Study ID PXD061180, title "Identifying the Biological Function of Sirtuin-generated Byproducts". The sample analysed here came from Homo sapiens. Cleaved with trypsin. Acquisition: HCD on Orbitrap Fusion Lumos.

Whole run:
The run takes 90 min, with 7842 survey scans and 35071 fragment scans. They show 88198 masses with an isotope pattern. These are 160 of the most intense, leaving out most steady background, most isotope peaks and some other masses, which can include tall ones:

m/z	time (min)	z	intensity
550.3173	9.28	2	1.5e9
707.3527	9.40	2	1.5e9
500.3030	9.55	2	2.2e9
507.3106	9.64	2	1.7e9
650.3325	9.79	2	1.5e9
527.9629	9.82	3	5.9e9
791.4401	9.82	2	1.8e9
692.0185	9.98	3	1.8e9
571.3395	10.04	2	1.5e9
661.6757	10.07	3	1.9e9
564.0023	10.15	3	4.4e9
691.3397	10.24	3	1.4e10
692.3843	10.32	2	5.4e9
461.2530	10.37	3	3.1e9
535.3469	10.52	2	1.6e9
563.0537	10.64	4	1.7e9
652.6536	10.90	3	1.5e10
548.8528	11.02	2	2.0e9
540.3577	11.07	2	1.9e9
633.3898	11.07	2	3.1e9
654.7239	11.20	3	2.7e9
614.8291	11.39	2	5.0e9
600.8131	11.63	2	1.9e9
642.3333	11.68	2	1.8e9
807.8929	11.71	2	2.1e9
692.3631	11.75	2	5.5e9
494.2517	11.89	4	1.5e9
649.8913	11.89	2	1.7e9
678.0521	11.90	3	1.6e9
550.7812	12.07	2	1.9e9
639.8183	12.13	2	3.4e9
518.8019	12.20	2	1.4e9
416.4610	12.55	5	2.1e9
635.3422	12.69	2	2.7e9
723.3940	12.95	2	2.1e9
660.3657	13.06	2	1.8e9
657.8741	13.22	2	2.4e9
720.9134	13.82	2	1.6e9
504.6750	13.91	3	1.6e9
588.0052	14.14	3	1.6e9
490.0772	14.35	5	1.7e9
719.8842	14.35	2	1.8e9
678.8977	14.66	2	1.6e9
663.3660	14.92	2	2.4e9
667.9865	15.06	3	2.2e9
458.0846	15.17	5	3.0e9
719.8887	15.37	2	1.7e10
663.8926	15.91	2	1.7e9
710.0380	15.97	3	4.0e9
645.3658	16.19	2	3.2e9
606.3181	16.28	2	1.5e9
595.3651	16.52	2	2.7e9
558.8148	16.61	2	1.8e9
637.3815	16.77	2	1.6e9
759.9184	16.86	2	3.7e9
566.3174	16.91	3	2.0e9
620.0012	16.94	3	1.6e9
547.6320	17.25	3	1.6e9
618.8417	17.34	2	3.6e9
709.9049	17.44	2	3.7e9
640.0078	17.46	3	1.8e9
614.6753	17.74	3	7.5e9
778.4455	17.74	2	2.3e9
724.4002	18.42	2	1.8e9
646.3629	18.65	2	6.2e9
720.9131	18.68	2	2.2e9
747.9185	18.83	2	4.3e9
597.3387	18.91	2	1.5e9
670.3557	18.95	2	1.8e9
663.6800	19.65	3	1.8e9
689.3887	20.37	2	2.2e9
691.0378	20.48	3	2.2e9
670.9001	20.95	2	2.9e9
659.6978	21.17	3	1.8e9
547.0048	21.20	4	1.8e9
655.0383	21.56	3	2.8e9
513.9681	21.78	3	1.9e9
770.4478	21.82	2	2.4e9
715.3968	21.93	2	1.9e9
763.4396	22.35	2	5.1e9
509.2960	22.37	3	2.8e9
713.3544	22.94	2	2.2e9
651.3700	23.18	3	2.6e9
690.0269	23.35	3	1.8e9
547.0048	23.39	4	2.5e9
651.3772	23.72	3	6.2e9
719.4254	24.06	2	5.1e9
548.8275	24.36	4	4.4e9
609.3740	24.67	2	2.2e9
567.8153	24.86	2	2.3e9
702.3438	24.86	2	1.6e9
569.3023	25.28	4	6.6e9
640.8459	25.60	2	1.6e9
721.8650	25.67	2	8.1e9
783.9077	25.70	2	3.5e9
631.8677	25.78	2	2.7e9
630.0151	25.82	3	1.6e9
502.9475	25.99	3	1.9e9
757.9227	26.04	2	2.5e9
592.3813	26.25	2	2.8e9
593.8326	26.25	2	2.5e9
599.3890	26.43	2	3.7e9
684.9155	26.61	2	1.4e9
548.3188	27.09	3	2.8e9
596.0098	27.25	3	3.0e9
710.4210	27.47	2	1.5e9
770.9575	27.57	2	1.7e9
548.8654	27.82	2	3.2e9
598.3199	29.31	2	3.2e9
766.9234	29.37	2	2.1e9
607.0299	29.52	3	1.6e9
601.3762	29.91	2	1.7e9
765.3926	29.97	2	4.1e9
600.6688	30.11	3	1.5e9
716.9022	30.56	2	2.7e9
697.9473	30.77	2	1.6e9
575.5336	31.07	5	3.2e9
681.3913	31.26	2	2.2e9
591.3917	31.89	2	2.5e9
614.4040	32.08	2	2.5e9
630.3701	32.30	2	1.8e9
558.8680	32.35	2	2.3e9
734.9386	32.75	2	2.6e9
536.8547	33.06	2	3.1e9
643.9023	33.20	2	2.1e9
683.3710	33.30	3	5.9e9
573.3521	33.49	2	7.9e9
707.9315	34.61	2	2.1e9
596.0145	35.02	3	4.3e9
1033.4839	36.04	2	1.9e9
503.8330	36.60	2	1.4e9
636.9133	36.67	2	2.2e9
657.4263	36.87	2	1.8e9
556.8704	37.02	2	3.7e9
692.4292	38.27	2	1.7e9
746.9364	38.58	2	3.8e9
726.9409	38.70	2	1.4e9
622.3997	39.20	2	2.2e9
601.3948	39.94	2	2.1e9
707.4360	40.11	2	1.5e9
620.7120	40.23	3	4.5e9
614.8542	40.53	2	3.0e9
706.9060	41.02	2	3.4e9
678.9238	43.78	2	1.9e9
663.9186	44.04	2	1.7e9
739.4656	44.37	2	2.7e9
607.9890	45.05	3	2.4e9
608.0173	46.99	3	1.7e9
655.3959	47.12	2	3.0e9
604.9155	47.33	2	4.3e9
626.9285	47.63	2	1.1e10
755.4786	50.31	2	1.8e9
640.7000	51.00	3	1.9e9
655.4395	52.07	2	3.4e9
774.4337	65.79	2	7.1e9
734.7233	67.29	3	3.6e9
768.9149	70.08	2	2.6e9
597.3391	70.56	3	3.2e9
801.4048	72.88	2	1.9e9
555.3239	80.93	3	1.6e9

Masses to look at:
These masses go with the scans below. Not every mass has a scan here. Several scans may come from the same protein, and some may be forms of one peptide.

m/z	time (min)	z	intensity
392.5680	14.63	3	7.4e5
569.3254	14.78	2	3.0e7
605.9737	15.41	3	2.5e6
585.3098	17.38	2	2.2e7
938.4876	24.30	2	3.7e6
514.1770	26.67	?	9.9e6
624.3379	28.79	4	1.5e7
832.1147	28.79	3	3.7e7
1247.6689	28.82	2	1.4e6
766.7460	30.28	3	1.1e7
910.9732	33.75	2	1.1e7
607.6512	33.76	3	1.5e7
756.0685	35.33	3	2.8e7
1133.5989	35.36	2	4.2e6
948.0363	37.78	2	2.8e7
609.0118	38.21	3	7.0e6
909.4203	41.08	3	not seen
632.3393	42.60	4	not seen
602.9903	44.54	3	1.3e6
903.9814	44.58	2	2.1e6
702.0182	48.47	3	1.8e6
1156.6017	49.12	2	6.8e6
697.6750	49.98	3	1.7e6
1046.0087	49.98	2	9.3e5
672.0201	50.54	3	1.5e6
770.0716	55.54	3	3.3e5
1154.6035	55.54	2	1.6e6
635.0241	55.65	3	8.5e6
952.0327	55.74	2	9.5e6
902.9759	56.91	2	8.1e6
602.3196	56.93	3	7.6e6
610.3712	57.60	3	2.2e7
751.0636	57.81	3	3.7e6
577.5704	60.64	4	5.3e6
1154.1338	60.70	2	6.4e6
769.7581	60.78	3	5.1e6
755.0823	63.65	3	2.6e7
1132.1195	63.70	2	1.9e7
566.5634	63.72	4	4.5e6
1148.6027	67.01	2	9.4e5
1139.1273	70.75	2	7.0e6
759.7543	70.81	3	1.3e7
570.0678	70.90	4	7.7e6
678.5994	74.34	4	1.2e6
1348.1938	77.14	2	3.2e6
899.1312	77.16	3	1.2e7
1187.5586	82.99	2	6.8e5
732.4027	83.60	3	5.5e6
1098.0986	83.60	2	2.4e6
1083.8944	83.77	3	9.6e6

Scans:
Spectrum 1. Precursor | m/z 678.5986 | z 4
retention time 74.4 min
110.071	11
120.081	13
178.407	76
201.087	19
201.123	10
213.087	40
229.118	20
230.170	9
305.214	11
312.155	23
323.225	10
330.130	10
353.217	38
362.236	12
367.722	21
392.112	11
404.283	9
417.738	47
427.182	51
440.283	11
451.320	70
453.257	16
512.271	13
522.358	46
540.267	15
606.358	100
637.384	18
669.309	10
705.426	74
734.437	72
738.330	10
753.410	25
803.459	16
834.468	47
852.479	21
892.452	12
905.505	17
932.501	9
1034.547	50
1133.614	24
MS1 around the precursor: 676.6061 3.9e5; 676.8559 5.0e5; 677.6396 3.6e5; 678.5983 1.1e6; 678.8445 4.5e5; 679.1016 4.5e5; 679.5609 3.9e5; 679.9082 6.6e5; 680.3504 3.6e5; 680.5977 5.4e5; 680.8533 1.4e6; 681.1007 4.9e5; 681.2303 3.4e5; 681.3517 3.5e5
Call: unidentified

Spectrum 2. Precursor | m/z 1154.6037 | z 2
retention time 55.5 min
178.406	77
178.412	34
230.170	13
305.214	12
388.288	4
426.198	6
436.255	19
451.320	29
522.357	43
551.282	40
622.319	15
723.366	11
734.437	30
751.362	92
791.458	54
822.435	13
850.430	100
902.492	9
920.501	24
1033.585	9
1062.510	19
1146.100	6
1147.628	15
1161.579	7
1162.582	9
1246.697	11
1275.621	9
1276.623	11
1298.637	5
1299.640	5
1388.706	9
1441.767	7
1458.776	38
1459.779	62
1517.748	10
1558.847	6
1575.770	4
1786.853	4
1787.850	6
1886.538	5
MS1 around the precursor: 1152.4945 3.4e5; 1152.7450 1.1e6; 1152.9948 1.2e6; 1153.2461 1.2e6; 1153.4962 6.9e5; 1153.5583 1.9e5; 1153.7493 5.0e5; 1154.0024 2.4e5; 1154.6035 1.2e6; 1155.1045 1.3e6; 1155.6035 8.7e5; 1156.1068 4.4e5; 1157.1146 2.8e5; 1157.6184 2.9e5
Call: (tmtpro)-MDAEVPDVNIEGPDAK(tmtpro) - firm
Marked peaks: 305.214 tag ion, 426.198 internal PDVN, 436.255 b1+, 451.320 y1+, 522.357 y2+, 551.282 b2+, 622.319 b3+, 723.366 a4+, 734.437 y4+, 751.362 b4+, 791.458 y5+, 822.435 a5+, 850.430 b5+, 902.492 y6-H2O+, 920.501 y6+, 1033.585 y7+, 1062.510 b7+, 1146.100 precursor-NH3++, 1147.628 y8+, 1161.579 b8+, 1162.582 b8+ iso1, 1246.697 y9+, 1275.621 b9+, 1276.623 b9+ iso1, 1388.706 b10+, 1458.776 y11+, 1459.779 y11+ iso1, 1517.748 b11+, 1786.853 b14+, 1787.850 b14+ iso1

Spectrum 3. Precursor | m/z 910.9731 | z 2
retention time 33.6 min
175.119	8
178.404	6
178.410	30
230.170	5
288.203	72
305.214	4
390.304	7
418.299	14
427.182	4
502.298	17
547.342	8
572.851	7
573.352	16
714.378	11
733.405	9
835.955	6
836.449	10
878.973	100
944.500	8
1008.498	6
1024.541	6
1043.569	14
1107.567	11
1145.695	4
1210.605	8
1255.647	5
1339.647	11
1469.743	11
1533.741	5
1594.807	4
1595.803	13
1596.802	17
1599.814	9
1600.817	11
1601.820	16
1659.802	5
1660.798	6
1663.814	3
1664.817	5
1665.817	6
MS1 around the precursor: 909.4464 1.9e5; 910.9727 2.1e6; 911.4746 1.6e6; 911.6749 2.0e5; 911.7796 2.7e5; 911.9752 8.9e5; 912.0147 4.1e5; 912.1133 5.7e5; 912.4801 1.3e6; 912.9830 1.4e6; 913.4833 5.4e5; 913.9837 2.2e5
Call: (tmtpro)-IEGEM(ox)QVPDVDIR - firm
Marked peaks: 175.119 y1+, 288.203 y2+, 305.214 tag ion, 390.304 a1+, 418.299 b1+, 427.182 internal PDVD, 502.298 y4+, 547.342 b2+, 714.378 y6+, 733.405 b4+, 878.973 precursor-CH4SO++, 944.500 b6-CH4SO+, 1008.498 b6+, 1024.541 y9-CH4SO+, 1043.569 b7-CH4SO+, 1107.567 b7+, 1210.605 y11-CH4SO+, 1255.647 b9-CH4SO+, 1339.647 y12-CH4SO+, 1469.743 b11-CH4SO+, 1533.741 b11+

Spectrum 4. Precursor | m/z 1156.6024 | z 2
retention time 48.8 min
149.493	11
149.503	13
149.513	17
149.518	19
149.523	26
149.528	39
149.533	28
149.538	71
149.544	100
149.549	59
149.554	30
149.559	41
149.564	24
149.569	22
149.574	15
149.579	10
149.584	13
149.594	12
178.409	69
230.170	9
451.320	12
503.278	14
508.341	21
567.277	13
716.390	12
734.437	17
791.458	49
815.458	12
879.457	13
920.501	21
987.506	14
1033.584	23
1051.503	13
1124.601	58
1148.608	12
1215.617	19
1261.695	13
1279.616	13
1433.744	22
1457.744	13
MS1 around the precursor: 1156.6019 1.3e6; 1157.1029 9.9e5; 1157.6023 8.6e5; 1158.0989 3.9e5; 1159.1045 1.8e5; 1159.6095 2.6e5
Call: (tmtpro)-M(ox)DVNVGDIDIEGPEGK(tmtpro) - firm
Marked peaks: 451.320 y1+, 503.278 b2-CH4SO+, 508.341 y2+, 567.277 b2+, 716.390 b4-CH4SO+, 734.437 y4+, 791.458 y5+, 815.458 b5-CH4SO+, 879.457 b5+, 920.501 y6+, 987.506 b7-CH4SO+, 1033.584 y7+, 1051.503 b7+, 1124.601 precursor-CH4SO++, 1148.608 y8+, 1215.617 b9-CH4SO+, 1261.695 y9+, 1279.616 b9+, 1433.744 y11+, 1457.744 b11-CH4SO+

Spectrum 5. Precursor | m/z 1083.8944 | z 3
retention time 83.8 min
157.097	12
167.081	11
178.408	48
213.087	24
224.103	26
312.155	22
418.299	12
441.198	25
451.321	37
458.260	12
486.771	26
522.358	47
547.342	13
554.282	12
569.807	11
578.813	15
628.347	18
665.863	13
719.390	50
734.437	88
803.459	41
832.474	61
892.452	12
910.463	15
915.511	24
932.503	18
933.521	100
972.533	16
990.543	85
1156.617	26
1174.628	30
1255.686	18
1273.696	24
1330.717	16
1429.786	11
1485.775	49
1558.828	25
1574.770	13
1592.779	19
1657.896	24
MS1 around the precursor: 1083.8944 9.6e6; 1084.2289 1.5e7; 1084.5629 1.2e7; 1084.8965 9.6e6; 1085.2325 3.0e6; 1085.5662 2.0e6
Call: (tmtpro)-LEGDLTGPSVGVEVP(ox)DVELEC(cam)PDAK(tmtpro) - tentative; (tmtpro)-LEGDLTGPSVGVEVPDVELEC(cam)P(ox)DAK(tmtpro) - speculative
The doubt is over which residue is modified.
Marked peaks, assuming the first: 157.097 internal VG, 213.087 internal PD, 418.299 b1+, 451.321 y1+, 522.358 y2+, 547.342 b2+, 719.390 b4+, 734.437 y4+, 832.474 b5+, 915.511 b6-H2O+, 933.521 b6+, 972.533 b7-H2O+, 990.543 b7+, 1156.617 b9-H2O+, 1174.628 b9+, 1255.686 b10-H2O+, 1273.696 b10+, 1330.717 b11+, 1429.786 b12+, 1558.828 b13+, 1574.770 y11-H2O+, 1592.779 y11+, 1657.896 b14+

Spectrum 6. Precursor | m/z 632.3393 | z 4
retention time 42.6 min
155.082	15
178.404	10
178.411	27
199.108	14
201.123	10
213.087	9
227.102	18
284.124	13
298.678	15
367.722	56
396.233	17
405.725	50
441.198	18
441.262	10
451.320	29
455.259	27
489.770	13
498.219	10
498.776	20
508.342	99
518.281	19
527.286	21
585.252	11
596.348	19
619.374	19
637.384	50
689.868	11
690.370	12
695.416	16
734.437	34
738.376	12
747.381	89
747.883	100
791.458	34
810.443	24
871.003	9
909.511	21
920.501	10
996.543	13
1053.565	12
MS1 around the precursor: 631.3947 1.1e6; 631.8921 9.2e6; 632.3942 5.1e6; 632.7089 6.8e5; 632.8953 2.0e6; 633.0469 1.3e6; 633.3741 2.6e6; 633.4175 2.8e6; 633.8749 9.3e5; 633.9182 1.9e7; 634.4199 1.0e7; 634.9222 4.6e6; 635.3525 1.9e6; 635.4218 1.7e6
Call: (tmtpro)-GPHVDVSGPDIDIEGPEGK(tmtpro) - firm
Marked peaks: 155.082 internal GP, 199.108 internal PE-CO, 213.087 internal PD, 227.102 internal PE, 284.124 internal EGP, 298.678 b3++, 367.722 y4++, 396.233 y5++, 405.725 b5++, 441.198 internal PDID, 451.320 y1+, 455.259 b6++, 489.770 b7-H2O++, 498.776 b7++, 508.342 y2+, 518.281 b8-H2O++, 527.286 b8++, 596.348 b3+, 619.374 y3-H2O+, 637.384 y3+, 689.868 b11++, 690.370 b11++ iso1, 695.416 b4+, 734.437 y4+, 738.376 b12-H2O++, 747.381 b12++, 747.883 b12++ iso1, 791.458 y5+, 810.443 b5+, 909.511 b6+, 920.501 y6+, 996.543 b7+, 1053.565 b8+

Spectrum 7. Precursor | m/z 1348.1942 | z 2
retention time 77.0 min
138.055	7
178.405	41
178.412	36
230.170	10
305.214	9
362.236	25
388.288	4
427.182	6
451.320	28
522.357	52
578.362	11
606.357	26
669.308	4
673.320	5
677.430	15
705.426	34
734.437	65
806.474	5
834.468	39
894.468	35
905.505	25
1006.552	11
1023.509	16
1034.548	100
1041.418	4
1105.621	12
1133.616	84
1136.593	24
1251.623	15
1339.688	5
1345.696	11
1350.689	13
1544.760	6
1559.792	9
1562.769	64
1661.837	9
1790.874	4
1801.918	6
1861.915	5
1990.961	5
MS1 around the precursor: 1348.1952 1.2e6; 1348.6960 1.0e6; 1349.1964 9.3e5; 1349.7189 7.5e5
Call: (tmtpro)-GPFVEAEVPDVDLEC(cam)PDAK(tmtpro) - firm
Marked peaks: 305.214 tag ion, 362.236 b1+, 427.182 internal PDVD, 451.320 y1+, 522.357 y2+, 578.362 a3+, 606.357 b3+, 669.308 internal PDVDLE, 673.320 internal PFVEAE, 677.430 a4+, 705.426 b4+, 734.437 y4+, 806.474 a5+, 834.468 b5+, 894.468 y5+, 905.505 b6+, 1006.552 a7+, 1023.509 y6+, 1034.548 b7+, 1105.621 a8+, 1133.616 b8+, 1136.593 y7+, 1251.623 y8+, 1339.688 precursor-NH3++, 1345.696 b10+, 1350.689 y9+, 1544.760 y11-H2O+, 1559.792 b12+, 1562.769 y11+, 1661.837 y12+, 1790.874 y13+, 1801.918 b14+, 1861.915 y14+, 1990.961 y15+

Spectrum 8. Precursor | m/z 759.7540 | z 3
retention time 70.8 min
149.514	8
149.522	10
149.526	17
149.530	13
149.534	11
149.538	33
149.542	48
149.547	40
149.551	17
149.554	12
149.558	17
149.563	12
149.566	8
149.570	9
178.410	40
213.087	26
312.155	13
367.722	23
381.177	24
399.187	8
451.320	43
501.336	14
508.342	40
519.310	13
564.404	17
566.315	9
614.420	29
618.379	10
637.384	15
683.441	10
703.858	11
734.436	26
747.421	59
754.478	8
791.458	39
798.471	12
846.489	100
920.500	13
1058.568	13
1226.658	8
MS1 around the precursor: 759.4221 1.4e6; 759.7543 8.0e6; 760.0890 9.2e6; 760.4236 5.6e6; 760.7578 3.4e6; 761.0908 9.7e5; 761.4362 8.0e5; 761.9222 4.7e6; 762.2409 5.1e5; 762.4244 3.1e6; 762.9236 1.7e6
Call: (tmtpro)-VDVEVPDVSLEGPEGK(tmtpro) - firm
Marked peaks: 213.087 internal PD, 312.155 internal VPD, 367.722 y4++, 399.187 internal PDVS, 451.320 y1+, 508.342 y2+, 519.310 b2+, 618.379 b3+, 637.384 y3+, 734.436 y4+, 747.421 b4+, 791.458 y5+, 846.489 b5+, 920.500 y6+, 1058.568 b7+, 1226.658 b9-H2O+

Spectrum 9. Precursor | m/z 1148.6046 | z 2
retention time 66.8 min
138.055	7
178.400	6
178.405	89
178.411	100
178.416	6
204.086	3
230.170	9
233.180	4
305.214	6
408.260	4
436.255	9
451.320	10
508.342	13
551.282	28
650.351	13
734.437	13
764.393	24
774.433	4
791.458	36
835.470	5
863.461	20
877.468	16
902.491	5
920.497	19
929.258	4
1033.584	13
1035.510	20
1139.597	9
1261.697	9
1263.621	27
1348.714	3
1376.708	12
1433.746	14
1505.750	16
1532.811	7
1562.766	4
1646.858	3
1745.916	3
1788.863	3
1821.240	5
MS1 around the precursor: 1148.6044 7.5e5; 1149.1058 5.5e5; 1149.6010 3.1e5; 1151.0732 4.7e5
Compared with scan 4, this peptide measures about 16.00 Da lighter. The peaks in common include that scan's y1+, y2+, y4+, y5+, y7+, y9+ and y11+. Moved by the same mass: scan 4's b2+ to 551.282, b5+ to 863.461, b7+ to 1035.510, b9+ to 1263.621.
Call: (tmtpro)-MDVNVGDIDIEGPEGK(tmtpro) - firm
Marked peaks: 305.214 tag ion, 408.260 a1+, 436.255 b1+, 451.320 y1+, 508.342 y2+, 551.282 b2+, 650.351 b3+, 734.437 y4+, 764.393 b4+, 774.433 y5-NH3+, 791.458 y5+, 835.470 a5+, 863.461 b5+, 902.491 y6-H2O+, 1033.584 y7+, 1035.510 b7+, 1139.597 precursor-H2O++, 1261.697 y9+, 1263.621 b9+, 1348.714 a10+, 1376.708 b10+, 1433.746 y11+, 1505.750 b11+, 1532.811 y12+, 1562.766 b12+, 1646.858 y13+, 1745.916 y14+, 1788.863 b14+

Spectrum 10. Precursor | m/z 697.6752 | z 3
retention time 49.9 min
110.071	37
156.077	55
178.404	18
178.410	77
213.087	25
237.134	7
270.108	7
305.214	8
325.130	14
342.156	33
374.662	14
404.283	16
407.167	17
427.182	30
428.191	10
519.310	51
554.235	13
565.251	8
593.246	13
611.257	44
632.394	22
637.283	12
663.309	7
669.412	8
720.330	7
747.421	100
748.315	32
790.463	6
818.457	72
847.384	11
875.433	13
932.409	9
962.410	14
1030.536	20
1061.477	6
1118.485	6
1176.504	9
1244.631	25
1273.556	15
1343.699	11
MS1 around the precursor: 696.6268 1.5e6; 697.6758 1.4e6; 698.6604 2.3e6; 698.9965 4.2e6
Call: (tmtpro)-VDIDAPDVDVHGPDWH - firm
Marked peaks: 110.071 imm(H), 156.077 y1+, 213.087 internal PD, 237.134 internal VH, 270.108 internal GPD, 305.214 tag ion, 342.156 y2+, 374.662 y6++, 404.283 b1+, 407.167 internal HGPD, 427.182 internal PDVD, 519.310 b2+, 554.235 y4+, 593.246 y5-H2O+, 611.257 y5+, 632.394 b3+, 637.283 y11++, 663.309 internal PDVDVH, 747.421 b4+, 748.315 y6+, 790.463 a5+, 818.457 b5+, 847.384 y7+, 875.433 b14++, 962.410 y8+, 1030.536 b7+, 1061.477 y9+, 1176.504 y10+, 1244.631 b9+, 1273.556 y11+, 1343.699 b10+

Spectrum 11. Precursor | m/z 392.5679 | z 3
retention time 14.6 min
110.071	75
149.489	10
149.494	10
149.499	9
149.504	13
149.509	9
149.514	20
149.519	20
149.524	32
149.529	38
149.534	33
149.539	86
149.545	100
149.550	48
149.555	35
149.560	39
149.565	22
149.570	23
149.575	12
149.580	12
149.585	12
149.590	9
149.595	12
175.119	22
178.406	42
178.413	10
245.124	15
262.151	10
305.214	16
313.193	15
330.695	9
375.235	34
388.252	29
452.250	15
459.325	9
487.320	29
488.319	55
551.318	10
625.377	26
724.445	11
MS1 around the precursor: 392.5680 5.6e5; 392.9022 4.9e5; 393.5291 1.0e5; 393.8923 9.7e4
Call: (tmtpro)-M(ox)VHLLSR - firm
Marked peaks: 110.071 imm(H), 175.119 y1+, 245.124 y2-NH3+, 262.151 y2+, 305.214 tag ion, 313.193 y5++, 375.235 y3+, 452.250 b1+, 487.320 b2-CH4SO+, 488.319 y4+, 551.318 b2+, 625.377 y5+, 724.445 y6+

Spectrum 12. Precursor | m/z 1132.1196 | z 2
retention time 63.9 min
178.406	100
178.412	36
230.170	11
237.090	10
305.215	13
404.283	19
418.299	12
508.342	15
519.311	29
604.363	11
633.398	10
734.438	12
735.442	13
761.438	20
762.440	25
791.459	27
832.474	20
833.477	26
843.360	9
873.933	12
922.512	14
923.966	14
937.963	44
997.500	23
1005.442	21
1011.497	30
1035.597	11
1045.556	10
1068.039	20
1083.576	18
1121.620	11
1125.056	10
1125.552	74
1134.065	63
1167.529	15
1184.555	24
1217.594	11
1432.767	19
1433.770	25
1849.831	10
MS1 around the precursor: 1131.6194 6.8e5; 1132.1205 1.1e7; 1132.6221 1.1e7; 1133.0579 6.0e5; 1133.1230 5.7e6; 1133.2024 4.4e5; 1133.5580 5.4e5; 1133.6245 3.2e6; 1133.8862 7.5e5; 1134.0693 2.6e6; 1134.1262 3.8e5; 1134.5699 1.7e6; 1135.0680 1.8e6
Call: (tmtpro)-VDIEAPDVSLEGPEGK(tmtpro) - good
Marked peaks: 305.215 tag ion, 404.283 b1+, 508.342 y2+, 519.311 b2+, 734.438 y4+, 761.438 b4+, 791.459 y5+, 832.474 b5+

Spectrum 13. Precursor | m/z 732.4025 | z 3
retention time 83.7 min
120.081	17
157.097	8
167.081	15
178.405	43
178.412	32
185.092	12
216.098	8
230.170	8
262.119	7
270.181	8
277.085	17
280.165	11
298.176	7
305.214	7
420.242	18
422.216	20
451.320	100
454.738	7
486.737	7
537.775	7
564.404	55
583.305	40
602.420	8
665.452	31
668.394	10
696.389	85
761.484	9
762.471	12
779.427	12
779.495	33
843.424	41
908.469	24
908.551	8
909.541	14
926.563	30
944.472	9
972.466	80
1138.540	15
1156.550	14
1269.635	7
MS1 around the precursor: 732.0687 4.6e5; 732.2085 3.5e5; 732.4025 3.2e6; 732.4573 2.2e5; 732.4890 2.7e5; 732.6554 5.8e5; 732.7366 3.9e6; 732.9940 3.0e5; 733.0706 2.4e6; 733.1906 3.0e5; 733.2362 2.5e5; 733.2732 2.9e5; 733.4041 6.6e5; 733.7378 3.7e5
Call: (tmtpro)-DYIM(ox)EPSIFNTLK(tmtpro) - firm
Marked peaks: 120.081 imm(F), 157.097 internal PS-CO, 167.081 internal PS-H2O, 185.092 internal PS, 216.098 internal NT, 262.119 internal FN, 277.085 internal M(ox)E, 280.165 internal PSI-H2O, 298.176 internal PSI, 305.214 tag ion, 420.242 b1+, 451.320 y1+, 564.404 y2+, 583.305 b2+, 665.452 y3+, 668.394 a3+, 696.389 b3+, 761.484 y4-H2O+, 762.471 y4-NH3+, 779.427 b4-CH4SO+, 779.495 y4+, 843.424 b4+, 908.469 b5-CH4SO+, 908.551 y5-H2O+, 909.541 y5-NH3+, 926.563 y5+, 944.472 a5+, 972.466 b5+, 1138.540 b7-H2O+, 1156.550 b7+, 1269.635 b8+

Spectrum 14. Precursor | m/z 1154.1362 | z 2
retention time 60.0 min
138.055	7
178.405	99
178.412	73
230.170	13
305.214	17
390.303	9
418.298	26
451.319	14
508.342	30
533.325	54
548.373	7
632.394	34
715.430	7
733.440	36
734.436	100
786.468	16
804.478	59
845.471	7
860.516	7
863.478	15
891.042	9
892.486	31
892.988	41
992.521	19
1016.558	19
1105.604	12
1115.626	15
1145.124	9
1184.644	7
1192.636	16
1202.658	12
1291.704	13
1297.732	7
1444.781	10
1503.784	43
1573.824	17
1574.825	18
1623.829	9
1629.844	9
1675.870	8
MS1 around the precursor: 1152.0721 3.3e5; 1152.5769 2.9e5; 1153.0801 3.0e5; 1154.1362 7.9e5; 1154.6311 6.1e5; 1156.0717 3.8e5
Call: (tmtpro)-IDVTAPDVSIEEPEGK(tmtpro) - firm
Marked peaks: 305.214 tag ion, 390.303 a1+, 418.298 b1+, 451.319 y1+, 508.342 y2+, 533.325 b2+, 632.394 b3+, 715.430 b4-H2O+, 733.440 b4+, 734.436 y4+, 786.468 b5-H2O+, 804.478 b5+, 845.471 y5-H2O+, 863.478 y5+, 992.521 y6+, 1016.558 b7+, 1105.604 y7+, 1115.626 b8+, 1145.124 precursor-H2O++, 1184.644 b9-H2O+, 1192.636 y8+, 1202.658 b9+, 1291.704 y9+, 1297.732 b10-H2O+, 1444.781 b11+, 1503.784 y11+, 1573.824 b12+, 1574.825 y12+, 1675.870 y13+

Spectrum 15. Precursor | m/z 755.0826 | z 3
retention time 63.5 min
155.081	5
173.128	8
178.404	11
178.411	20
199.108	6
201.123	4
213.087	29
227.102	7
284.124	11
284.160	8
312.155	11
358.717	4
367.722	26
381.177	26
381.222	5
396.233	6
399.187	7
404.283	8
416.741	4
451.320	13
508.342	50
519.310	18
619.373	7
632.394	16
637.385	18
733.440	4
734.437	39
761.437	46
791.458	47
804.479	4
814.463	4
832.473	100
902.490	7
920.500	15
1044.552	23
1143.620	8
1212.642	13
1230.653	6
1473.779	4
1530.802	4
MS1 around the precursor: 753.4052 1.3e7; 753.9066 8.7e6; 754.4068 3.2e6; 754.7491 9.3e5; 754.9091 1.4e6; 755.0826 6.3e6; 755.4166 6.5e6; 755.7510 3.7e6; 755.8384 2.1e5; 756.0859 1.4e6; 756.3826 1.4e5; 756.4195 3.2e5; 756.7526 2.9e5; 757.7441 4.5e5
The same neutral mass as scan 12, at another charge and at about the same time. Recurring here: that scan's b1+, b2+, b4+, b5+, y2+, y4+ and y5+.
Call: (tmtpro)-VDIEAPDVSLEGPEGK(tmtpro) - firm
Marked peaks: 155.081 internal GP, 173.128 internal SL-CO, 199.108 internal PE-CO, 201.123 internal SL, 213.087 internal PD, 227.102 internal PE, 284.124 internal APD, 312.155 internal PDV, 358.717 y4-H2O++, 367.722 y4++, 396.233 y5++, 399.187 internal PDVS, 404.283 b1+, 451.320 y1+, 508.342 y2+, 519.310 b2+, 619.373 y3-H2O+, 632.394 b3+, 637.385 y3+, 733.440 a4+, 734.437 y4+, 761.437 b4+, 791.458 y5+, 804.479 a5+, 814.463 b5-H2O+, 832.473 b5+, 902.490 y6-H2O+, 920.500 y6+, 1044.552 b7+, 1143.620 b8+, 1212.642 b9-H2O+, 1230.653 b9+

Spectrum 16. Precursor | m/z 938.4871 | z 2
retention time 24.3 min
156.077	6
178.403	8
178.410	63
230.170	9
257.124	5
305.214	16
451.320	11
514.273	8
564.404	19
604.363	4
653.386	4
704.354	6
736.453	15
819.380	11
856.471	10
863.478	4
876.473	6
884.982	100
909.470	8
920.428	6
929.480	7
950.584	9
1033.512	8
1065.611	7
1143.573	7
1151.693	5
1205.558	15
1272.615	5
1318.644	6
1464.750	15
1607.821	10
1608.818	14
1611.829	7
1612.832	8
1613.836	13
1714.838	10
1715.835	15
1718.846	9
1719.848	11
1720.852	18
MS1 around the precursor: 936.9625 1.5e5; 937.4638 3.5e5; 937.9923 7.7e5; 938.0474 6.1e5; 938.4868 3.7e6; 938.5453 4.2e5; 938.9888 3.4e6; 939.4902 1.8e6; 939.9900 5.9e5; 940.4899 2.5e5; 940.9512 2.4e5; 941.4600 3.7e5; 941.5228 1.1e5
Call: (tmtpro)-GLEEGVSGESLPGAGGR - tentative
Marked peaks: 305.214 tag ion, 514.273 y6+, 604.363 b3+, 929.480 precursor-H2O++, 1143.573 y13+, 1272.615 y14+

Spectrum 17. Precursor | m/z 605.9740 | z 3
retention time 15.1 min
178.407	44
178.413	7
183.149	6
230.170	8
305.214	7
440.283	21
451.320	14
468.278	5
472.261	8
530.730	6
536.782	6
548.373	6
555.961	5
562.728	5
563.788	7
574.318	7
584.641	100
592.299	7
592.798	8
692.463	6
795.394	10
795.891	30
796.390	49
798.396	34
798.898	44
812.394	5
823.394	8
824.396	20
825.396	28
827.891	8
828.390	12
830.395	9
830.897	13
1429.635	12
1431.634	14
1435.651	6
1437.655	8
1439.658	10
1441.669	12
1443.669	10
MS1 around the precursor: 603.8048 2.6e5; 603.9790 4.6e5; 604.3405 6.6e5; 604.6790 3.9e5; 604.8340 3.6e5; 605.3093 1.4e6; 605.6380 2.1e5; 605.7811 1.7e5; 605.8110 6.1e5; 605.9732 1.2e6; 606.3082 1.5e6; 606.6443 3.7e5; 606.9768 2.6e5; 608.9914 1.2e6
Call: (tmtpro)-YM(ox)EENDQLK(tmtpro) + a sodium ion in place of a proton (+21.982 Da) (site open) - tentative
Marked peaks: 305.214 tag ion, 440.283 a1+, 451.320 y1+, 468.278 b1+, 472.261 y5++, 536.782 y6++, 584.641 precursor-CH4SO+++, 592.299 y7-H2O++, 592.798 y7-H2O++ iso1, 692.463 y3+

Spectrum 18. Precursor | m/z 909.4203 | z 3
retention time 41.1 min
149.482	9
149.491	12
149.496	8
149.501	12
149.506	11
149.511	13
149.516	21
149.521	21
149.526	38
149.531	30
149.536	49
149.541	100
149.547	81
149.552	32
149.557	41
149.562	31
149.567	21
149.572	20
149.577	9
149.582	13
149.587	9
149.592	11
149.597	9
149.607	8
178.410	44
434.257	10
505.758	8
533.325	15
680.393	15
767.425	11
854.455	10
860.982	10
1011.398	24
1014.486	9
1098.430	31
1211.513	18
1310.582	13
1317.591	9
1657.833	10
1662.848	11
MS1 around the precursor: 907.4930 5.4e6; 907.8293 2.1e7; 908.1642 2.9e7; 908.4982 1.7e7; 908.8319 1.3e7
Call: (tmtpro)-EVFSSC(cam)SSEVVLSGDDEEYQR - firm
Marked peaks: 434.257 b1+, 533.325 b2+, 680.393 b3+, 767.425 b4+, 854.455 b5+, 1011.398 y8+, 1014.486 b6+, 1098.430 y9+, 1211.513 y10+, 1310.582 y11+, 1317.591 b9+

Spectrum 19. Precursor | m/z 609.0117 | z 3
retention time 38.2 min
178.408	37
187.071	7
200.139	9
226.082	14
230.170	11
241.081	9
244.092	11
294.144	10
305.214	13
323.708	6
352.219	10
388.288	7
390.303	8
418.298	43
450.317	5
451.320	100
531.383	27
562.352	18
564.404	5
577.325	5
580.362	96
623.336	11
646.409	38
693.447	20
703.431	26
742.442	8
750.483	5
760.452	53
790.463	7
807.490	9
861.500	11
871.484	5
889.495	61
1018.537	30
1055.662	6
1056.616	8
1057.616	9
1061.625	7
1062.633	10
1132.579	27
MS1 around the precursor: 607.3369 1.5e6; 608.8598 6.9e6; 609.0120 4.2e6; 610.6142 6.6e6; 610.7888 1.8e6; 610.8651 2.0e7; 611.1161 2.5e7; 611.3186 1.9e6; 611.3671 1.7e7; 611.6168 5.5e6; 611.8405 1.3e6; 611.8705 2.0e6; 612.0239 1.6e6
Call: (tmtpro)-ILDGGEENLEK(tmtpro) - firm
Marked peaks: 187.071 internal GE, 226.082 internal EN-H2O, 244.092 internal EN, 305.214 tag ion, 390.303 a1+, 418.298 b1+, 451.320 y1+, 531.383 b2+, 562.352 y2-H2O+, 580.362 y2+, 646.409 b3+, 693.447 y3+, 703.431 b4+, 742.442 b5-H2O+, 760.452 b5+, 790.463 y4-NH3+, 807.490 y4+, 861.500 a6+, 871.484 b6-H2O+, 889.495 b6+, 1018.537 b7+, 1132.579 b8+

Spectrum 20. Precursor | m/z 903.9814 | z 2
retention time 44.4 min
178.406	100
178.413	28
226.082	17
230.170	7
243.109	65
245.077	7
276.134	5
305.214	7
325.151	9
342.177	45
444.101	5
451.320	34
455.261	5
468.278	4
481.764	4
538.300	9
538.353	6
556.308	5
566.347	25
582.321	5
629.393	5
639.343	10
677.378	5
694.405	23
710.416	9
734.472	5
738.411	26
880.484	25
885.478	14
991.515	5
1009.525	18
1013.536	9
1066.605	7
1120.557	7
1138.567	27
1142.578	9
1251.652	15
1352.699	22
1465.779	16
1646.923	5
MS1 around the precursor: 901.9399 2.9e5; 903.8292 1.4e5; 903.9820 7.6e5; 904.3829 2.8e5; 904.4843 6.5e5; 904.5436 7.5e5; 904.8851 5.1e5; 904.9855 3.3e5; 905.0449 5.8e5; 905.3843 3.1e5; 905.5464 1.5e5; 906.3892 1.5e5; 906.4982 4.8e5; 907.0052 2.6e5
Call: NQVLTLEEWQDK(tmtpro) - firm
Marked peaks: 226.082 b2-NH3+, 243.109 b2+, 305.214 tag ion, 325.151 b3-NH3+, 342.177 b3+, 451.320 y1+, 455.261 b4+, 538.300 b5-H2O+, 556.308 b5+, 566.347 y2+, 677.378 y3-NH3+, 694.405 y3+, 880.484 y4+, 991.515 y5-H2O+, 1009.525 y5+, 1120.557 y6-H2O+, 1138.567 y6+, 1251.652 y7+, 1352.699 y8+, 1465.779 y9+

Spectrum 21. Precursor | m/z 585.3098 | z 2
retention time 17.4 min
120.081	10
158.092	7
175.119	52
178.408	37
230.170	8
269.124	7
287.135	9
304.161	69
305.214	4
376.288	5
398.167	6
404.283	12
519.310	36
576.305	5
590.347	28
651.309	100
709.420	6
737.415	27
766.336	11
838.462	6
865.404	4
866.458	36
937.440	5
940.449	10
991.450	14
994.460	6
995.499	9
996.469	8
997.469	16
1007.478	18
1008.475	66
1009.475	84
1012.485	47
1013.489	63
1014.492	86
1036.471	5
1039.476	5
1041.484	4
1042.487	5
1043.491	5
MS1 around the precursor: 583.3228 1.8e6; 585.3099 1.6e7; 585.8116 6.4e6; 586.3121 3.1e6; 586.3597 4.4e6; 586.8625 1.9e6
Call: (tmtpro)-VDAFEER - firm
Marked peaks: 120.081 imm(F), 158.092 y1-NH3+, 175.119 y1+, 287.135 y2-NH3+, 304.161 y2+, 305.214 tag ion, 376.288 a1+, 404.283 b1+, 519.310 b2+, 576.305 precursor-H2O++, 590.347 b3+, 651.309 y5+, 709.420 a4+, 737.415 b4+, 766.336 y6+, 838.462 a5+, 866.458 b5+, 995.499 b6+

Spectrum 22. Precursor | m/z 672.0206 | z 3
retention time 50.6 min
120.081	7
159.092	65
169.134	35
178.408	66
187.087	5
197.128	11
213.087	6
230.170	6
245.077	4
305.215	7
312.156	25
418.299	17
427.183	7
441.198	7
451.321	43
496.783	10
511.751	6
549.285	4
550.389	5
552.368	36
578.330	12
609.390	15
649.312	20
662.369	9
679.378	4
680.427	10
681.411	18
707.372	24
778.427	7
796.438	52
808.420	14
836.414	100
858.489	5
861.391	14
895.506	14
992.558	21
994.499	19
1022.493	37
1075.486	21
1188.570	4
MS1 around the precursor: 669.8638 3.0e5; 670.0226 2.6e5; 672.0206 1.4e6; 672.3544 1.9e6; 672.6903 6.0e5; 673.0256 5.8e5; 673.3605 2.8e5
Call: (tmtpro)-LC(cam)EEWPVDETK(tmtpro) - firm
Marked peaks: 159.092 imm(W), 169.134 internal PV-CO, 197.128 internal PV, 245.077 internal DE, 305.215 tag ion, 312.156 internal PVD, 418.299 b1+, 441.198 internal PVDE, 451.321 y1+, 496.783 y6++, 552.368 y2+, 578.330 b2+, 679.378 a3+, 681.411 y3+, 707.372 b3+, 778.427 y4-H2O+, 796.438 y4+, 808.420 a4+, 836.414 b4+, 895.506 y5+, 992.558 y6+, 994.499 a5+, 1022.493 b5+

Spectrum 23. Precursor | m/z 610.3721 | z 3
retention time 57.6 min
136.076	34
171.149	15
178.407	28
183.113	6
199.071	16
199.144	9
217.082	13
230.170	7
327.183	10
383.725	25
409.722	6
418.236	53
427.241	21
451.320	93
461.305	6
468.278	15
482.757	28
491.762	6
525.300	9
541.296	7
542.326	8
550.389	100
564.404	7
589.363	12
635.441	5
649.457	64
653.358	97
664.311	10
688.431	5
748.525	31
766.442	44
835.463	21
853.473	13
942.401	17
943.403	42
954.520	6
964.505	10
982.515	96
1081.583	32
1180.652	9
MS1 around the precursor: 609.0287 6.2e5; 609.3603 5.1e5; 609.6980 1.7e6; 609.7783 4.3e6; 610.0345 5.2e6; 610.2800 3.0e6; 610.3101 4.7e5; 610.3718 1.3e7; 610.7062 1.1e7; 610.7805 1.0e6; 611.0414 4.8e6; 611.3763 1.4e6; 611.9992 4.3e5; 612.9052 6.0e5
Call: (tmtpro)-YGQISEVVVVK(tmtpro) - firm
Marked peaks: 136.076 imm(Y), 171.149 internal VV-CO, 199.071 internal SE-H2O, 199.144 internal VV, 217.082 internal SE, 451.320 y1+, 468.278 b1+, 525.300 b2+, 550.389 y2+, 649.457 y3+, 653.358 b3+, 748.525 y4+, 766.442 b4+, 835.463 b5-H2O+, 853.473 b5+, 954.520 a6+, 964.505 b6-H2O+, 982.515 b6+, 1081.583 b7+, 1180.652 b8+

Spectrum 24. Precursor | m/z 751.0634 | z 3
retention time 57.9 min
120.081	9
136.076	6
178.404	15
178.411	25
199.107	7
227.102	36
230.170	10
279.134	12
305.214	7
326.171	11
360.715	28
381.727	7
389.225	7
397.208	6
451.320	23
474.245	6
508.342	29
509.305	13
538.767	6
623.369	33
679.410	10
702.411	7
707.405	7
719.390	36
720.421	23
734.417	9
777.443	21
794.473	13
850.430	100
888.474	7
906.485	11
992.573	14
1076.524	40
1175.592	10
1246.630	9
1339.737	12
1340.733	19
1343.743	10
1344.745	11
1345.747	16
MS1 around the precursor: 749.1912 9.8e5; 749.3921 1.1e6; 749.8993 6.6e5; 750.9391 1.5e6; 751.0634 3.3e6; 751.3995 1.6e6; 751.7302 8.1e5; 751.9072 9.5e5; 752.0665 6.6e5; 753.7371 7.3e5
Call: (tmtpro)-LDADMPEVAVEGPN(deam)GK(tmtpro) - firm
Marked peaks: 199.107 internal PE-CO, 227.102 internal PE, 305.214 tag ion, 326.171 internal PEV, 360.715 y4++, 389.225 y5++, 397.208 internal PEVA, 451.320 y1+, 508.342 y2+, 623.369 y3+, 702.411 y4-H2O+, 719.390 b4+, 720.421 y4+, 777.443 y5+, 850.430 b5+, 888.474 y6-H2O+, 906.485 y6+, 1076.524 b7+, 1175.592 b8+, 1246.630 b9+

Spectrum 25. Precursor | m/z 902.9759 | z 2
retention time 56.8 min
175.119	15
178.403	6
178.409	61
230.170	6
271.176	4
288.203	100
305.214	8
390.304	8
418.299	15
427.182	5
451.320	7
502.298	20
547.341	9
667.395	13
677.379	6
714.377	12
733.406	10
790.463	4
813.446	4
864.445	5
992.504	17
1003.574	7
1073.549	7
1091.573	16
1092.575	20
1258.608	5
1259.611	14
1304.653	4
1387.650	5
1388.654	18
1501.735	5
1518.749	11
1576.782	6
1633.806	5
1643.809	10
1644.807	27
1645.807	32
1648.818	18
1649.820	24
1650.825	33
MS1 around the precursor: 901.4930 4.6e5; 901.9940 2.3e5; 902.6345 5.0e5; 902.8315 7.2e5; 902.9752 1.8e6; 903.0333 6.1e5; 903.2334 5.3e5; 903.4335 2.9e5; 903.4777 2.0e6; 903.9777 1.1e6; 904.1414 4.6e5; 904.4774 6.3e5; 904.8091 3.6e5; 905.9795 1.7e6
Compared with scan 3, the neutral mass is about 15.99 Da lighter. Shared peaks include scan 3's b1+, b2+, b4+, y1+, y2+, y4+ and y6+. Moved by the same mass: scan 3's b6+ to 992.504, b7+ to 1091.573.
Call: (tmtpro)-IEGEMQVPDVDIR - firm
Marked peaks: 175.119 y1+, 271.176 y2-NH3+, 288.203 y2+, 305.214 tag ion, 390.304 a1+, 418.299 b1+, 427.182 internal PDVD, 502.298 y4+, 547.341 b2+, 714.377 y6+, 733.406 b4+, 813.446 y7+, 864.445 b5+, 992.504 b6+, 1091.573 b7+, 1092.575 b7+ iso1, 1258.608 y11+, 1387.650 y12+

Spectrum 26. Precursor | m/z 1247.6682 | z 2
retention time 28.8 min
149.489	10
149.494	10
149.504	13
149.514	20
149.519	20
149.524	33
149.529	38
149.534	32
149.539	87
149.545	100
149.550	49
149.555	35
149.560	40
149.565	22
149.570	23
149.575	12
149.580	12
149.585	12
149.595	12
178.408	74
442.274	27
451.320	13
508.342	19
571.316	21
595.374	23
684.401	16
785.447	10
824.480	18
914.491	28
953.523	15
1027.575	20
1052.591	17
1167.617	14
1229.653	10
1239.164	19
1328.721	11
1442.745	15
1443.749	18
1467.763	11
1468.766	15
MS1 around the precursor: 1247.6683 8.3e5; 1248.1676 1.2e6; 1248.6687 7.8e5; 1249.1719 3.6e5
Call: (tmtpro)-HELTEISNVDVETQSGK(tmtpro) - firm
Marked peaks: 442.274 b1+, 451.320 y1+, 508.342 y2+, 571.316 b2+, 595.374 y3+, 684.401 b3+, 785.447 b4+, 824.480 y5+, 914.491 b5+, 953.523 y6+, 1027.575 b6+, 1052.591 y7+, 1167.617 y8+, 1239.164 precursor-NH3++, 1442.745 b10+, 1443.749 b10+ iso1, 1467.763 y11+, 1468.766 y11+ iso1

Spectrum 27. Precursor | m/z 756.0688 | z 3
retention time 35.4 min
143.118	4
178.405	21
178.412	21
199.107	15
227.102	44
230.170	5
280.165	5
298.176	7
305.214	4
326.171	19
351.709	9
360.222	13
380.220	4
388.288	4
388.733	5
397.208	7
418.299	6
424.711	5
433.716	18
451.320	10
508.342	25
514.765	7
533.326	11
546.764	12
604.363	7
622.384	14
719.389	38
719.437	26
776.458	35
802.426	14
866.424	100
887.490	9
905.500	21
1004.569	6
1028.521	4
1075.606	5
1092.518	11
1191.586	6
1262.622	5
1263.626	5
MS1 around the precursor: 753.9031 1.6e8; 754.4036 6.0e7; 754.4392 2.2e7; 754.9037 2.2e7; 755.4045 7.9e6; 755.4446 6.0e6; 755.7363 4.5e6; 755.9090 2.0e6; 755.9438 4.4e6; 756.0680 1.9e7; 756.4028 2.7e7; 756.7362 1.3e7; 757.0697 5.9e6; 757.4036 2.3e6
Against scan 24, this peptide measures about 15.02 Da heavier. Shared peaks include scan 24's b4+, y1+ and y2+.
Call: (tmtpro)-LDADM(ox)PEVAVEGPNGK(tmtpro) - firm
Marked peaks: 199.107 internal PE-CO, 227.102 internal PE, 305.214 tag ion, 326.171 internal PEV, 351.709 y4-NH3++, 360.222 y4++, 380.220 y5-NH3++, 388.733 y5++, 397.208 internal PEVA, 418.299 b1+, 451.320 y1+, 508.342 y2+, 533.326 b2+, 604.363 b3+, 622.384 y3+, 719.389 b4+, 719.437 y4+, 776.458 y5+, 802.426 b5-CH4SO+, 866.424 b5+, 887.490 y6-H2O+, 905.500 y6+, 1004.569 y7+, 1028.521 b7-CH4SO+, 1075.606 y8+, 1092.518 b7+, 1191.586 b8+, 1262.622 b9+, 1263.626 b9+ iso1

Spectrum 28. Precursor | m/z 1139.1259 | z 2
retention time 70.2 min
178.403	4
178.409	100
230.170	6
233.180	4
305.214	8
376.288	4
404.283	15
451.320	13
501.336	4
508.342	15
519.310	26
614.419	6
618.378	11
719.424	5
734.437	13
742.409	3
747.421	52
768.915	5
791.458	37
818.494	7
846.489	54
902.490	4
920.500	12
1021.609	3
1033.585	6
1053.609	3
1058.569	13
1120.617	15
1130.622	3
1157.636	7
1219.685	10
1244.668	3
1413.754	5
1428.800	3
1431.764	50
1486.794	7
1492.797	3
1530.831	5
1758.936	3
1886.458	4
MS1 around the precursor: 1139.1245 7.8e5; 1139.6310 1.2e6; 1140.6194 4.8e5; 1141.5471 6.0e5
The same neutral mass as scan 8, in a different charge state. Shared peaks include scan 8's b4+, b5+, b7+, y1+, y2+, y4+, y5+ and y6+.
Call: (tmtpro)-VDVEVPDVSLEGPEGK(tmtpro) - firm
Marked peaks: 305.214 tag ion, 376.288 a1+, 404.283 b1+, 451.320 y1+, 508.342 y2+, 519.310 b2+, 618.378 b3+, 719.424 a4+, 734.437 y4+, 747.421 b4+, 791.458 y5+, 818.494 a5+, 846.489 b5+, 902.490 y6-H2O+, 920.500 y6+, 1033.585 y7+, 1058.569 b7+, 1120.617 y8+, 1130.622 precursor-NH3++, 1157.636 b8+, 1219.685 y9+, 1244.668 b9+, 1413.754 y11-H2O+, 1431.764 y11+, 1486.794 b11+, 1530.831 y12+, 1758.936 y14+

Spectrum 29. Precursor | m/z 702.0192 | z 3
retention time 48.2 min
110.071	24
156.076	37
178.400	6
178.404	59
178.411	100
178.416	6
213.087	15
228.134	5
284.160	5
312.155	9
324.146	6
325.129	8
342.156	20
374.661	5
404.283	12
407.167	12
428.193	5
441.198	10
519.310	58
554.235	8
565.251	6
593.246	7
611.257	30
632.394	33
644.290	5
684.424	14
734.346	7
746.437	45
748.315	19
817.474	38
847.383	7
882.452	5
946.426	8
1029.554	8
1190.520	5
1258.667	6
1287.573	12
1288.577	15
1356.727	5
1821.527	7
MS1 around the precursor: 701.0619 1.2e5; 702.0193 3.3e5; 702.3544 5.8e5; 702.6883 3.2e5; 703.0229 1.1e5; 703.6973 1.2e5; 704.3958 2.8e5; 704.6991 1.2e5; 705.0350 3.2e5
Call: (tmtpro)-VDINAPDVEVHGPDWH - firm
Marked peaks: 110.071 imm(H), 156.076 y1+, 213.087 internal PD, 228.134 internal IN, 312.155 internal PDV, 324.146 y2-H2O+, 342.156 y2+, 374.661 y6++, 404.283 b1+, 407.167 internal HGPD, 441.198 internal PDVE, 519.310 b2+, 554.235 y4+, 593.246 y5-H2O+, 611.257 y5+, 632.394 b3+, 644.290 y11++, 746.437 b4+, 748.315 y6+, 817.474 b5+, 847.383 y7+, 1029.554 b7+, 1190.520 y10+, 1287.573 y11+, 1288.577 y11+ iso1, 1356.727 b10+

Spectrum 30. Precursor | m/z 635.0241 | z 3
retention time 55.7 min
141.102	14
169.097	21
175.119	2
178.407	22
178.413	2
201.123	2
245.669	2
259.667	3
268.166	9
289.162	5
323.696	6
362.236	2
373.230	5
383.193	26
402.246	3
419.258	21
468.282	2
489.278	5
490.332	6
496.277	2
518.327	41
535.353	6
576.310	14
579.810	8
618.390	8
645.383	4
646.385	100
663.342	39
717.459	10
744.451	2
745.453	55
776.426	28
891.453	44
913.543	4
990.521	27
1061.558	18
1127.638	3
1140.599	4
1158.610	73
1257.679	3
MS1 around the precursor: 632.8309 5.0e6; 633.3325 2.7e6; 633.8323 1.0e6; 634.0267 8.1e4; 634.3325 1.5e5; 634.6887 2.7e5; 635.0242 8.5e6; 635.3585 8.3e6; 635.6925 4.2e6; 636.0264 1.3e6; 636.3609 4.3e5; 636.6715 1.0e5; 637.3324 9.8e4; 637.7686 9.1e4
Call: (tmtpro)-GGVQVPAVDISSSLGGR - firm
Marked peaks: 141.102 internal PA-CO, 169.097 internal PA, 175.119 y1+, 201.123 internal IS, 268.166 internal VPA, 289.162 y3+, 362.236 b1+, 383.193 internal PAVD, 402.246 y4+, 419.258 b2+, 489.278 y5+, 490.332 a3+, 496.277 internal PAVDI, 518.327 b3+, 576.310 y6+, 579.810 y12++, 618.390 a4+, 646.385 b4+, 663.342 y7+, 717.459 a5+, 745.453 b5+, 776.426 y8+, 891.453 y9+, 913.543 b7+, 990.521 y10+, 1061.558 y11+, 1127.638 b9+, 1140.599 y12-H2O+, 1158.610 y12+, 1257.679 y13+

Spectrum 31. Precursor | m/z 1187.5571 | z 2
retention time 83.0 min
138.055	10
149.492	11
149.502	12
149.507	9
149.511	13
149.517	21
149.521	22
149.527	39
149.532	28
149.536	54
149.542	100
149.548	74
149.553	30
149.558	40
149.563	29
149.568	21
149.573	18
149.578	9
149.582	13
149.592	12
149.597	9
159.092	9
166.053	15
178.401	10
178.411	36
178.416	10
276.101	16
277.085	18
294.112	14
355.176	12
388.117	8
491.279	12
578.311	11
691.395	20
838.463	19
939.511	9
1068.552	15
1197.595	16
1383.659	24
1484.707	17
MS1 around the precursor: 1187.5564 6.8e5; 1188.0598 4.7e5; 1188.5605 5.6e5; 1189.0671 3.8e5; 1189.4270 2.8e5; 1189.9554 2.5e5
Call: (tmtpro)-ADSIFTEEGETPAWLEQM(ox) - firm
Marked peaks: 159.092 imm(W), 166.053 y1+, 276.101 y2-H2O+, 277.085 y2-NH3+, 294.112 y2+, 355.176 internal PAW, 491.279 b2+, 578.311 b3+, 691.395 b4+, 838.463 b5+, 939.511 b6+, 1068.552 b7+, 1197.595 b8+, 1383.659 b10+, 1484.707 b11+

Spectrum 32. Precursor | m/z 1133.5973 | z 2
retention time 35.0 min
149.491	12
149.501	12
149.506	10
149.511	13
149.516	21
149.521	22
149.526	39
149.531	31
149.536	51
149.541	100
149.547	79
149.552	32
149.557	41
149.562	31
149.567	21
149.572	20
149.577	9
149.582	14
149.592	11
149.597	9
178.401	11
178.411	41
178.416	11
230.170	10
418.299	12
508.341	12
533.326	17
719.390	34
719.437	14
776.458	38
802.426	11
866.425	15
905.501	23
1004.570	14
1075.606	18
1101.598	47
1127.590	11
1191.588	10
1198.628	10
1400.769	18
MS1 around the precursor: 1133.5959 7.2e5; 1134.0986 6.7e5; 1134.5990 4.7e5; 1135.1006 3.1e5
Same neutral mass as scan 27, at another charge and at about the same time. Shared peaks include that scan's b5+, b8+, y2+, y4+, y5+, y6+, y7+ and y8+.
Call: (tmtpro)-LDADM(ox)PEVAVEGPNGK(tmtpro) - firm
Marked peaks: 418.299 b1+, 508.341 y2+, 533.326 b2+, 719.390 b4+, 719.437 y4+, 776.458 y5+, 802.426 b5-CH4SO+, 866.425 b5+, 905.501 y6+, 1004.570 y7+, 1075.606 y8+, 1101.598 precursor-CH4SO++, 1127.590 b8-CH4SO+, 1191.588 b8+, 1198.628 b9-CH4SO+, 1400.769 y11+

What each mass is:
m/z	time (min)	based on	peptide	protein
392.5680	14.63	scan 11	(tmtpro)-M(ox)VHLLSR	NELFCD
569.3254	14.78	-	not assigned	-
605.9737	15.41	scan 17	(tmtpro)-YM(ox)EENDQLK(tmtpro), carrying a sodium ion in place of a proton (+21.982 Da) at an undetermined site (only a guess)	BCAP31, if the peptide is right
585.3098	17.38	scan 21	(tmtpro)-VDAFEER	TPMT
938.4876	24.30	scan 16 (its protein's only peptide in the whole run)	(tmtpro)-GLEEGVSGESLPGAGGR (uncertain)	CDAN1, if the peptide is right (rests on one peptide)
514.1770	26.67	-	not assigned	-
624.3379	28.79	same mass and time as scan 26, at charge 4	(tmtpro)-HELTEISNVDVETQSGK(tmtpro)	AHNAK
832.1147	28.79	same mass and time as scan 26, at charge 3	(tmtpro)-HELTEISNVDVETQSGK(tmtpro)	AHNAK
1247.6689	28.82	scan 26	(tmtpro)-HELTEISNVDVETQSGK(tmtpro)	AHNAK
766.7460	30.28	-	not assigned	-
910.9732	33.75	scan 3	(tmtpro)-IEGEM(ox)QVPDVDIR	AHNAK
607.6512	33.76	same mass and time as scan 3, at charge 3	(tmtpro)-IEGEM(ox)QVPDVDIR	AHNAK
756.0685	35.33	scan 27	(tmtpro)-LDADM(ox)PEVAVEGPNGK(tmtpro)	AHNAK
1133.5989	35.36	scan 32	(tmtpro)-LDADM(ox)PEVAVEGPNGK(tmtpro)	AHNAK
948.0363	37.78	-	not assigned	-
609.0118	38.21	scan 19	(tmtpro)-ILDGGEENLEK(tmtpro)	NELFCD
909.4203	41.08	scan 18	(tmtpro)-EVFSSC(cam)SSEVVLSGDDEEYQR	AHNAK
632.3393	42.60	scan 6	(tmtpro)-GPHVDVSGPDIDIEGPEGK(tmtpro)	AHNAK
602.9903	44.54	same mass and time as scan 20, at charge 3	NQVLTLEEWQDK(tmtpro)	TPMT
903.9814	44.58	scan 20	NQVLTLEEWQDK(tmtpro)	TPMT
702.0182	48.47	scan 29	(tmtpro)-VDINAPDVEVHGPDWH	AHNAK
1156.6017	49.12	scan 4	(tmtpro)-M(ox)DVNVGDIDIEGPEGK(tmtpro)	AHNAK
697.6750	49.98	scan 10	(tmtpro)-VDIDAPDVDVHGPDWH	AHNAK
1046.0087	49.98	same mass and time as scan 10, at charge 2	(tmtpro)-VDIDAPDVDVHGPDWH	AHNAK
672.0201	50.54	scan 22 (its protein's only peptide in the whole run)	(tmtpro)-LC(cam)EEWPVDETK(tmtpro)	UQCC2 (rests on one peptide)
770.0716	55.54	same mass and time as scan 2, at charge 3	(tmtpro)-MDAEVPDVNIEGPDAK(tmtpro)	AHNAK
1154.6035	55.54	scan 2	(tmtpro)-MDAEVPDVNIEGPDAK(tmtpro)	AHNAK
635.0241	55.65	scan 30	(tmtpro)-GGVQVPAVDISSSLGGR	AHNAK
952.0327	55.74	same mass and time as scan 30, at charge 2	(tmtpro)-GGVQVPAVDISSSLGGR	AHNAK
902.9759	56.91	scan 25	(tmtpro)-IEGEMQVPDVDIR	AHNAK
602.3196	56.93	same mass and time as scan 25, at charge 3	(tmtpro)-IEGEMQVPDVDIR	AHNAK
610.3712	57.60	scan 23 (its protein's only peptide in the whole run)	(tmtpro)-YGQISEVVVVK(tmtpro)	CIRBP (rests on one peptide)
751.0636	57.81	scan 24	(tmtpro)-LDADMPEVAVEGPN(deam)GK(tmtpro)	AHNAK
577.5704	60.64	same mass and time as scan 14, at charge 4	(tmtpro)-IDVTAPDVSIEEPEGK(tmtpro)	AHNAK
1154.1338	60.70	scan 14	(tmtpro)-IDVTAPDVSIEEPEGK(tmtpro)	AHNAK
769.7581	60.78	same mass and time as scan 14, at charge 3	(tmtpro)-IDVTAPDVSIEEPEGK(tmtpro)	AHNAK
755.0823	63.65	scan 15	(tmtpro)-VDIEAPDVSLEGPEGK(tmtpro)	AHNAK
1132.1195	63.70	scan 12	(tmtpro)-VDIEAPDVSLEGPEGK(tmtpro)	AHNAK
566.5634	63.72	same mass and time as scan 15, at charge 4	(tmtpro)-VDIEAPDVSLEGPEGK(tmtpro)	AHNAK
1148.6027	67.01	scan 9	(tmtpro)-MDVNVGDIDIEGPEGK(tmtpro)	AHNAK
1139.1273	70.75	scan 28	(tmtpro)-VDVEVPDVSLEGPEGK(tmtpro)	AHNAK
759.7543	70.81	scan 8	(tmtpro)-VDVEVPDVSLEGPEGK(tmtpro)	AHNAK
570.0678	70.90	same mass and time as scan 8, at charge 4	(tmtpro)-VDVEVPDVSLEGPEGK(tmtpro)	AHNAK
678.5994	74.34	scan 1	not assigned	-
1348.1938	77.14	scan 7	(tmtpro)-GPFVEAEVPDVDLEC(cam)PDAK(tmtpro)	AHNAK
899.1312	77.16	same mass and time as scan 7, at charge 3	(tmtpro)-GPFVEAEVPDVDLEC(cam)PDAK(tmtpro)	AHNAK
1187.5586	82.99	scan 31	(tmtpro)-ADSIFTEEGETPAWLEQM(ox)	NELFCD
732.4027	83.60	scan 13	(tmtpro)-DYIM(ox)EPSIFNTLK(tmtpro)	NELFCD
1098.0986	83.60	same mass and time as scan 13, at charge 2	(tmtpro)-DYIM(ox)EPSIFNTLK(tmtpro)	NELFCD
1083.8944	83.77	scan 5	(tmtpro)-LEGDLTGPSVGVEVP(ox)DVELEC(cam)PDAK(tmtpro) (only a guess)	AHNAK, if the peptide is right

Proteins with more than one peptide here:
- Scans 2, 3, 4, 6, 7, 8, 9, 10, 12, 14, 15, 18, 24, 25, 26, 27, 28, 29, 30 and 32: 14 peptides of Neuroblast differentiation-associated protein AHNAK (AHNAK, Q09666). These scans cover residues 103-123, 187-203, 271-287, 731-746, 785-800, 1092-1104, 1162-1177, 1290-1305, 1418-1433, 1492-1507, 1620-1635, 1819-1837, 2353-2368 and 2417-2435 of its 5890 residues. Scan 5 may belong here too.
- Scans 11, 13, 19 and 31: 4 peptides of Negative elongation factor C/D (NELFCD, Q8IXH7). These scans cover residues 55-67, 132-149, 212-222 and 500-506 of its 590 residues.
- Scans 20 and 21: 2 peptides of Thiopurine S-methyltransferase (TPMT, P51580). These scans cover residues 21-32 and 220-226 of its 245 residues.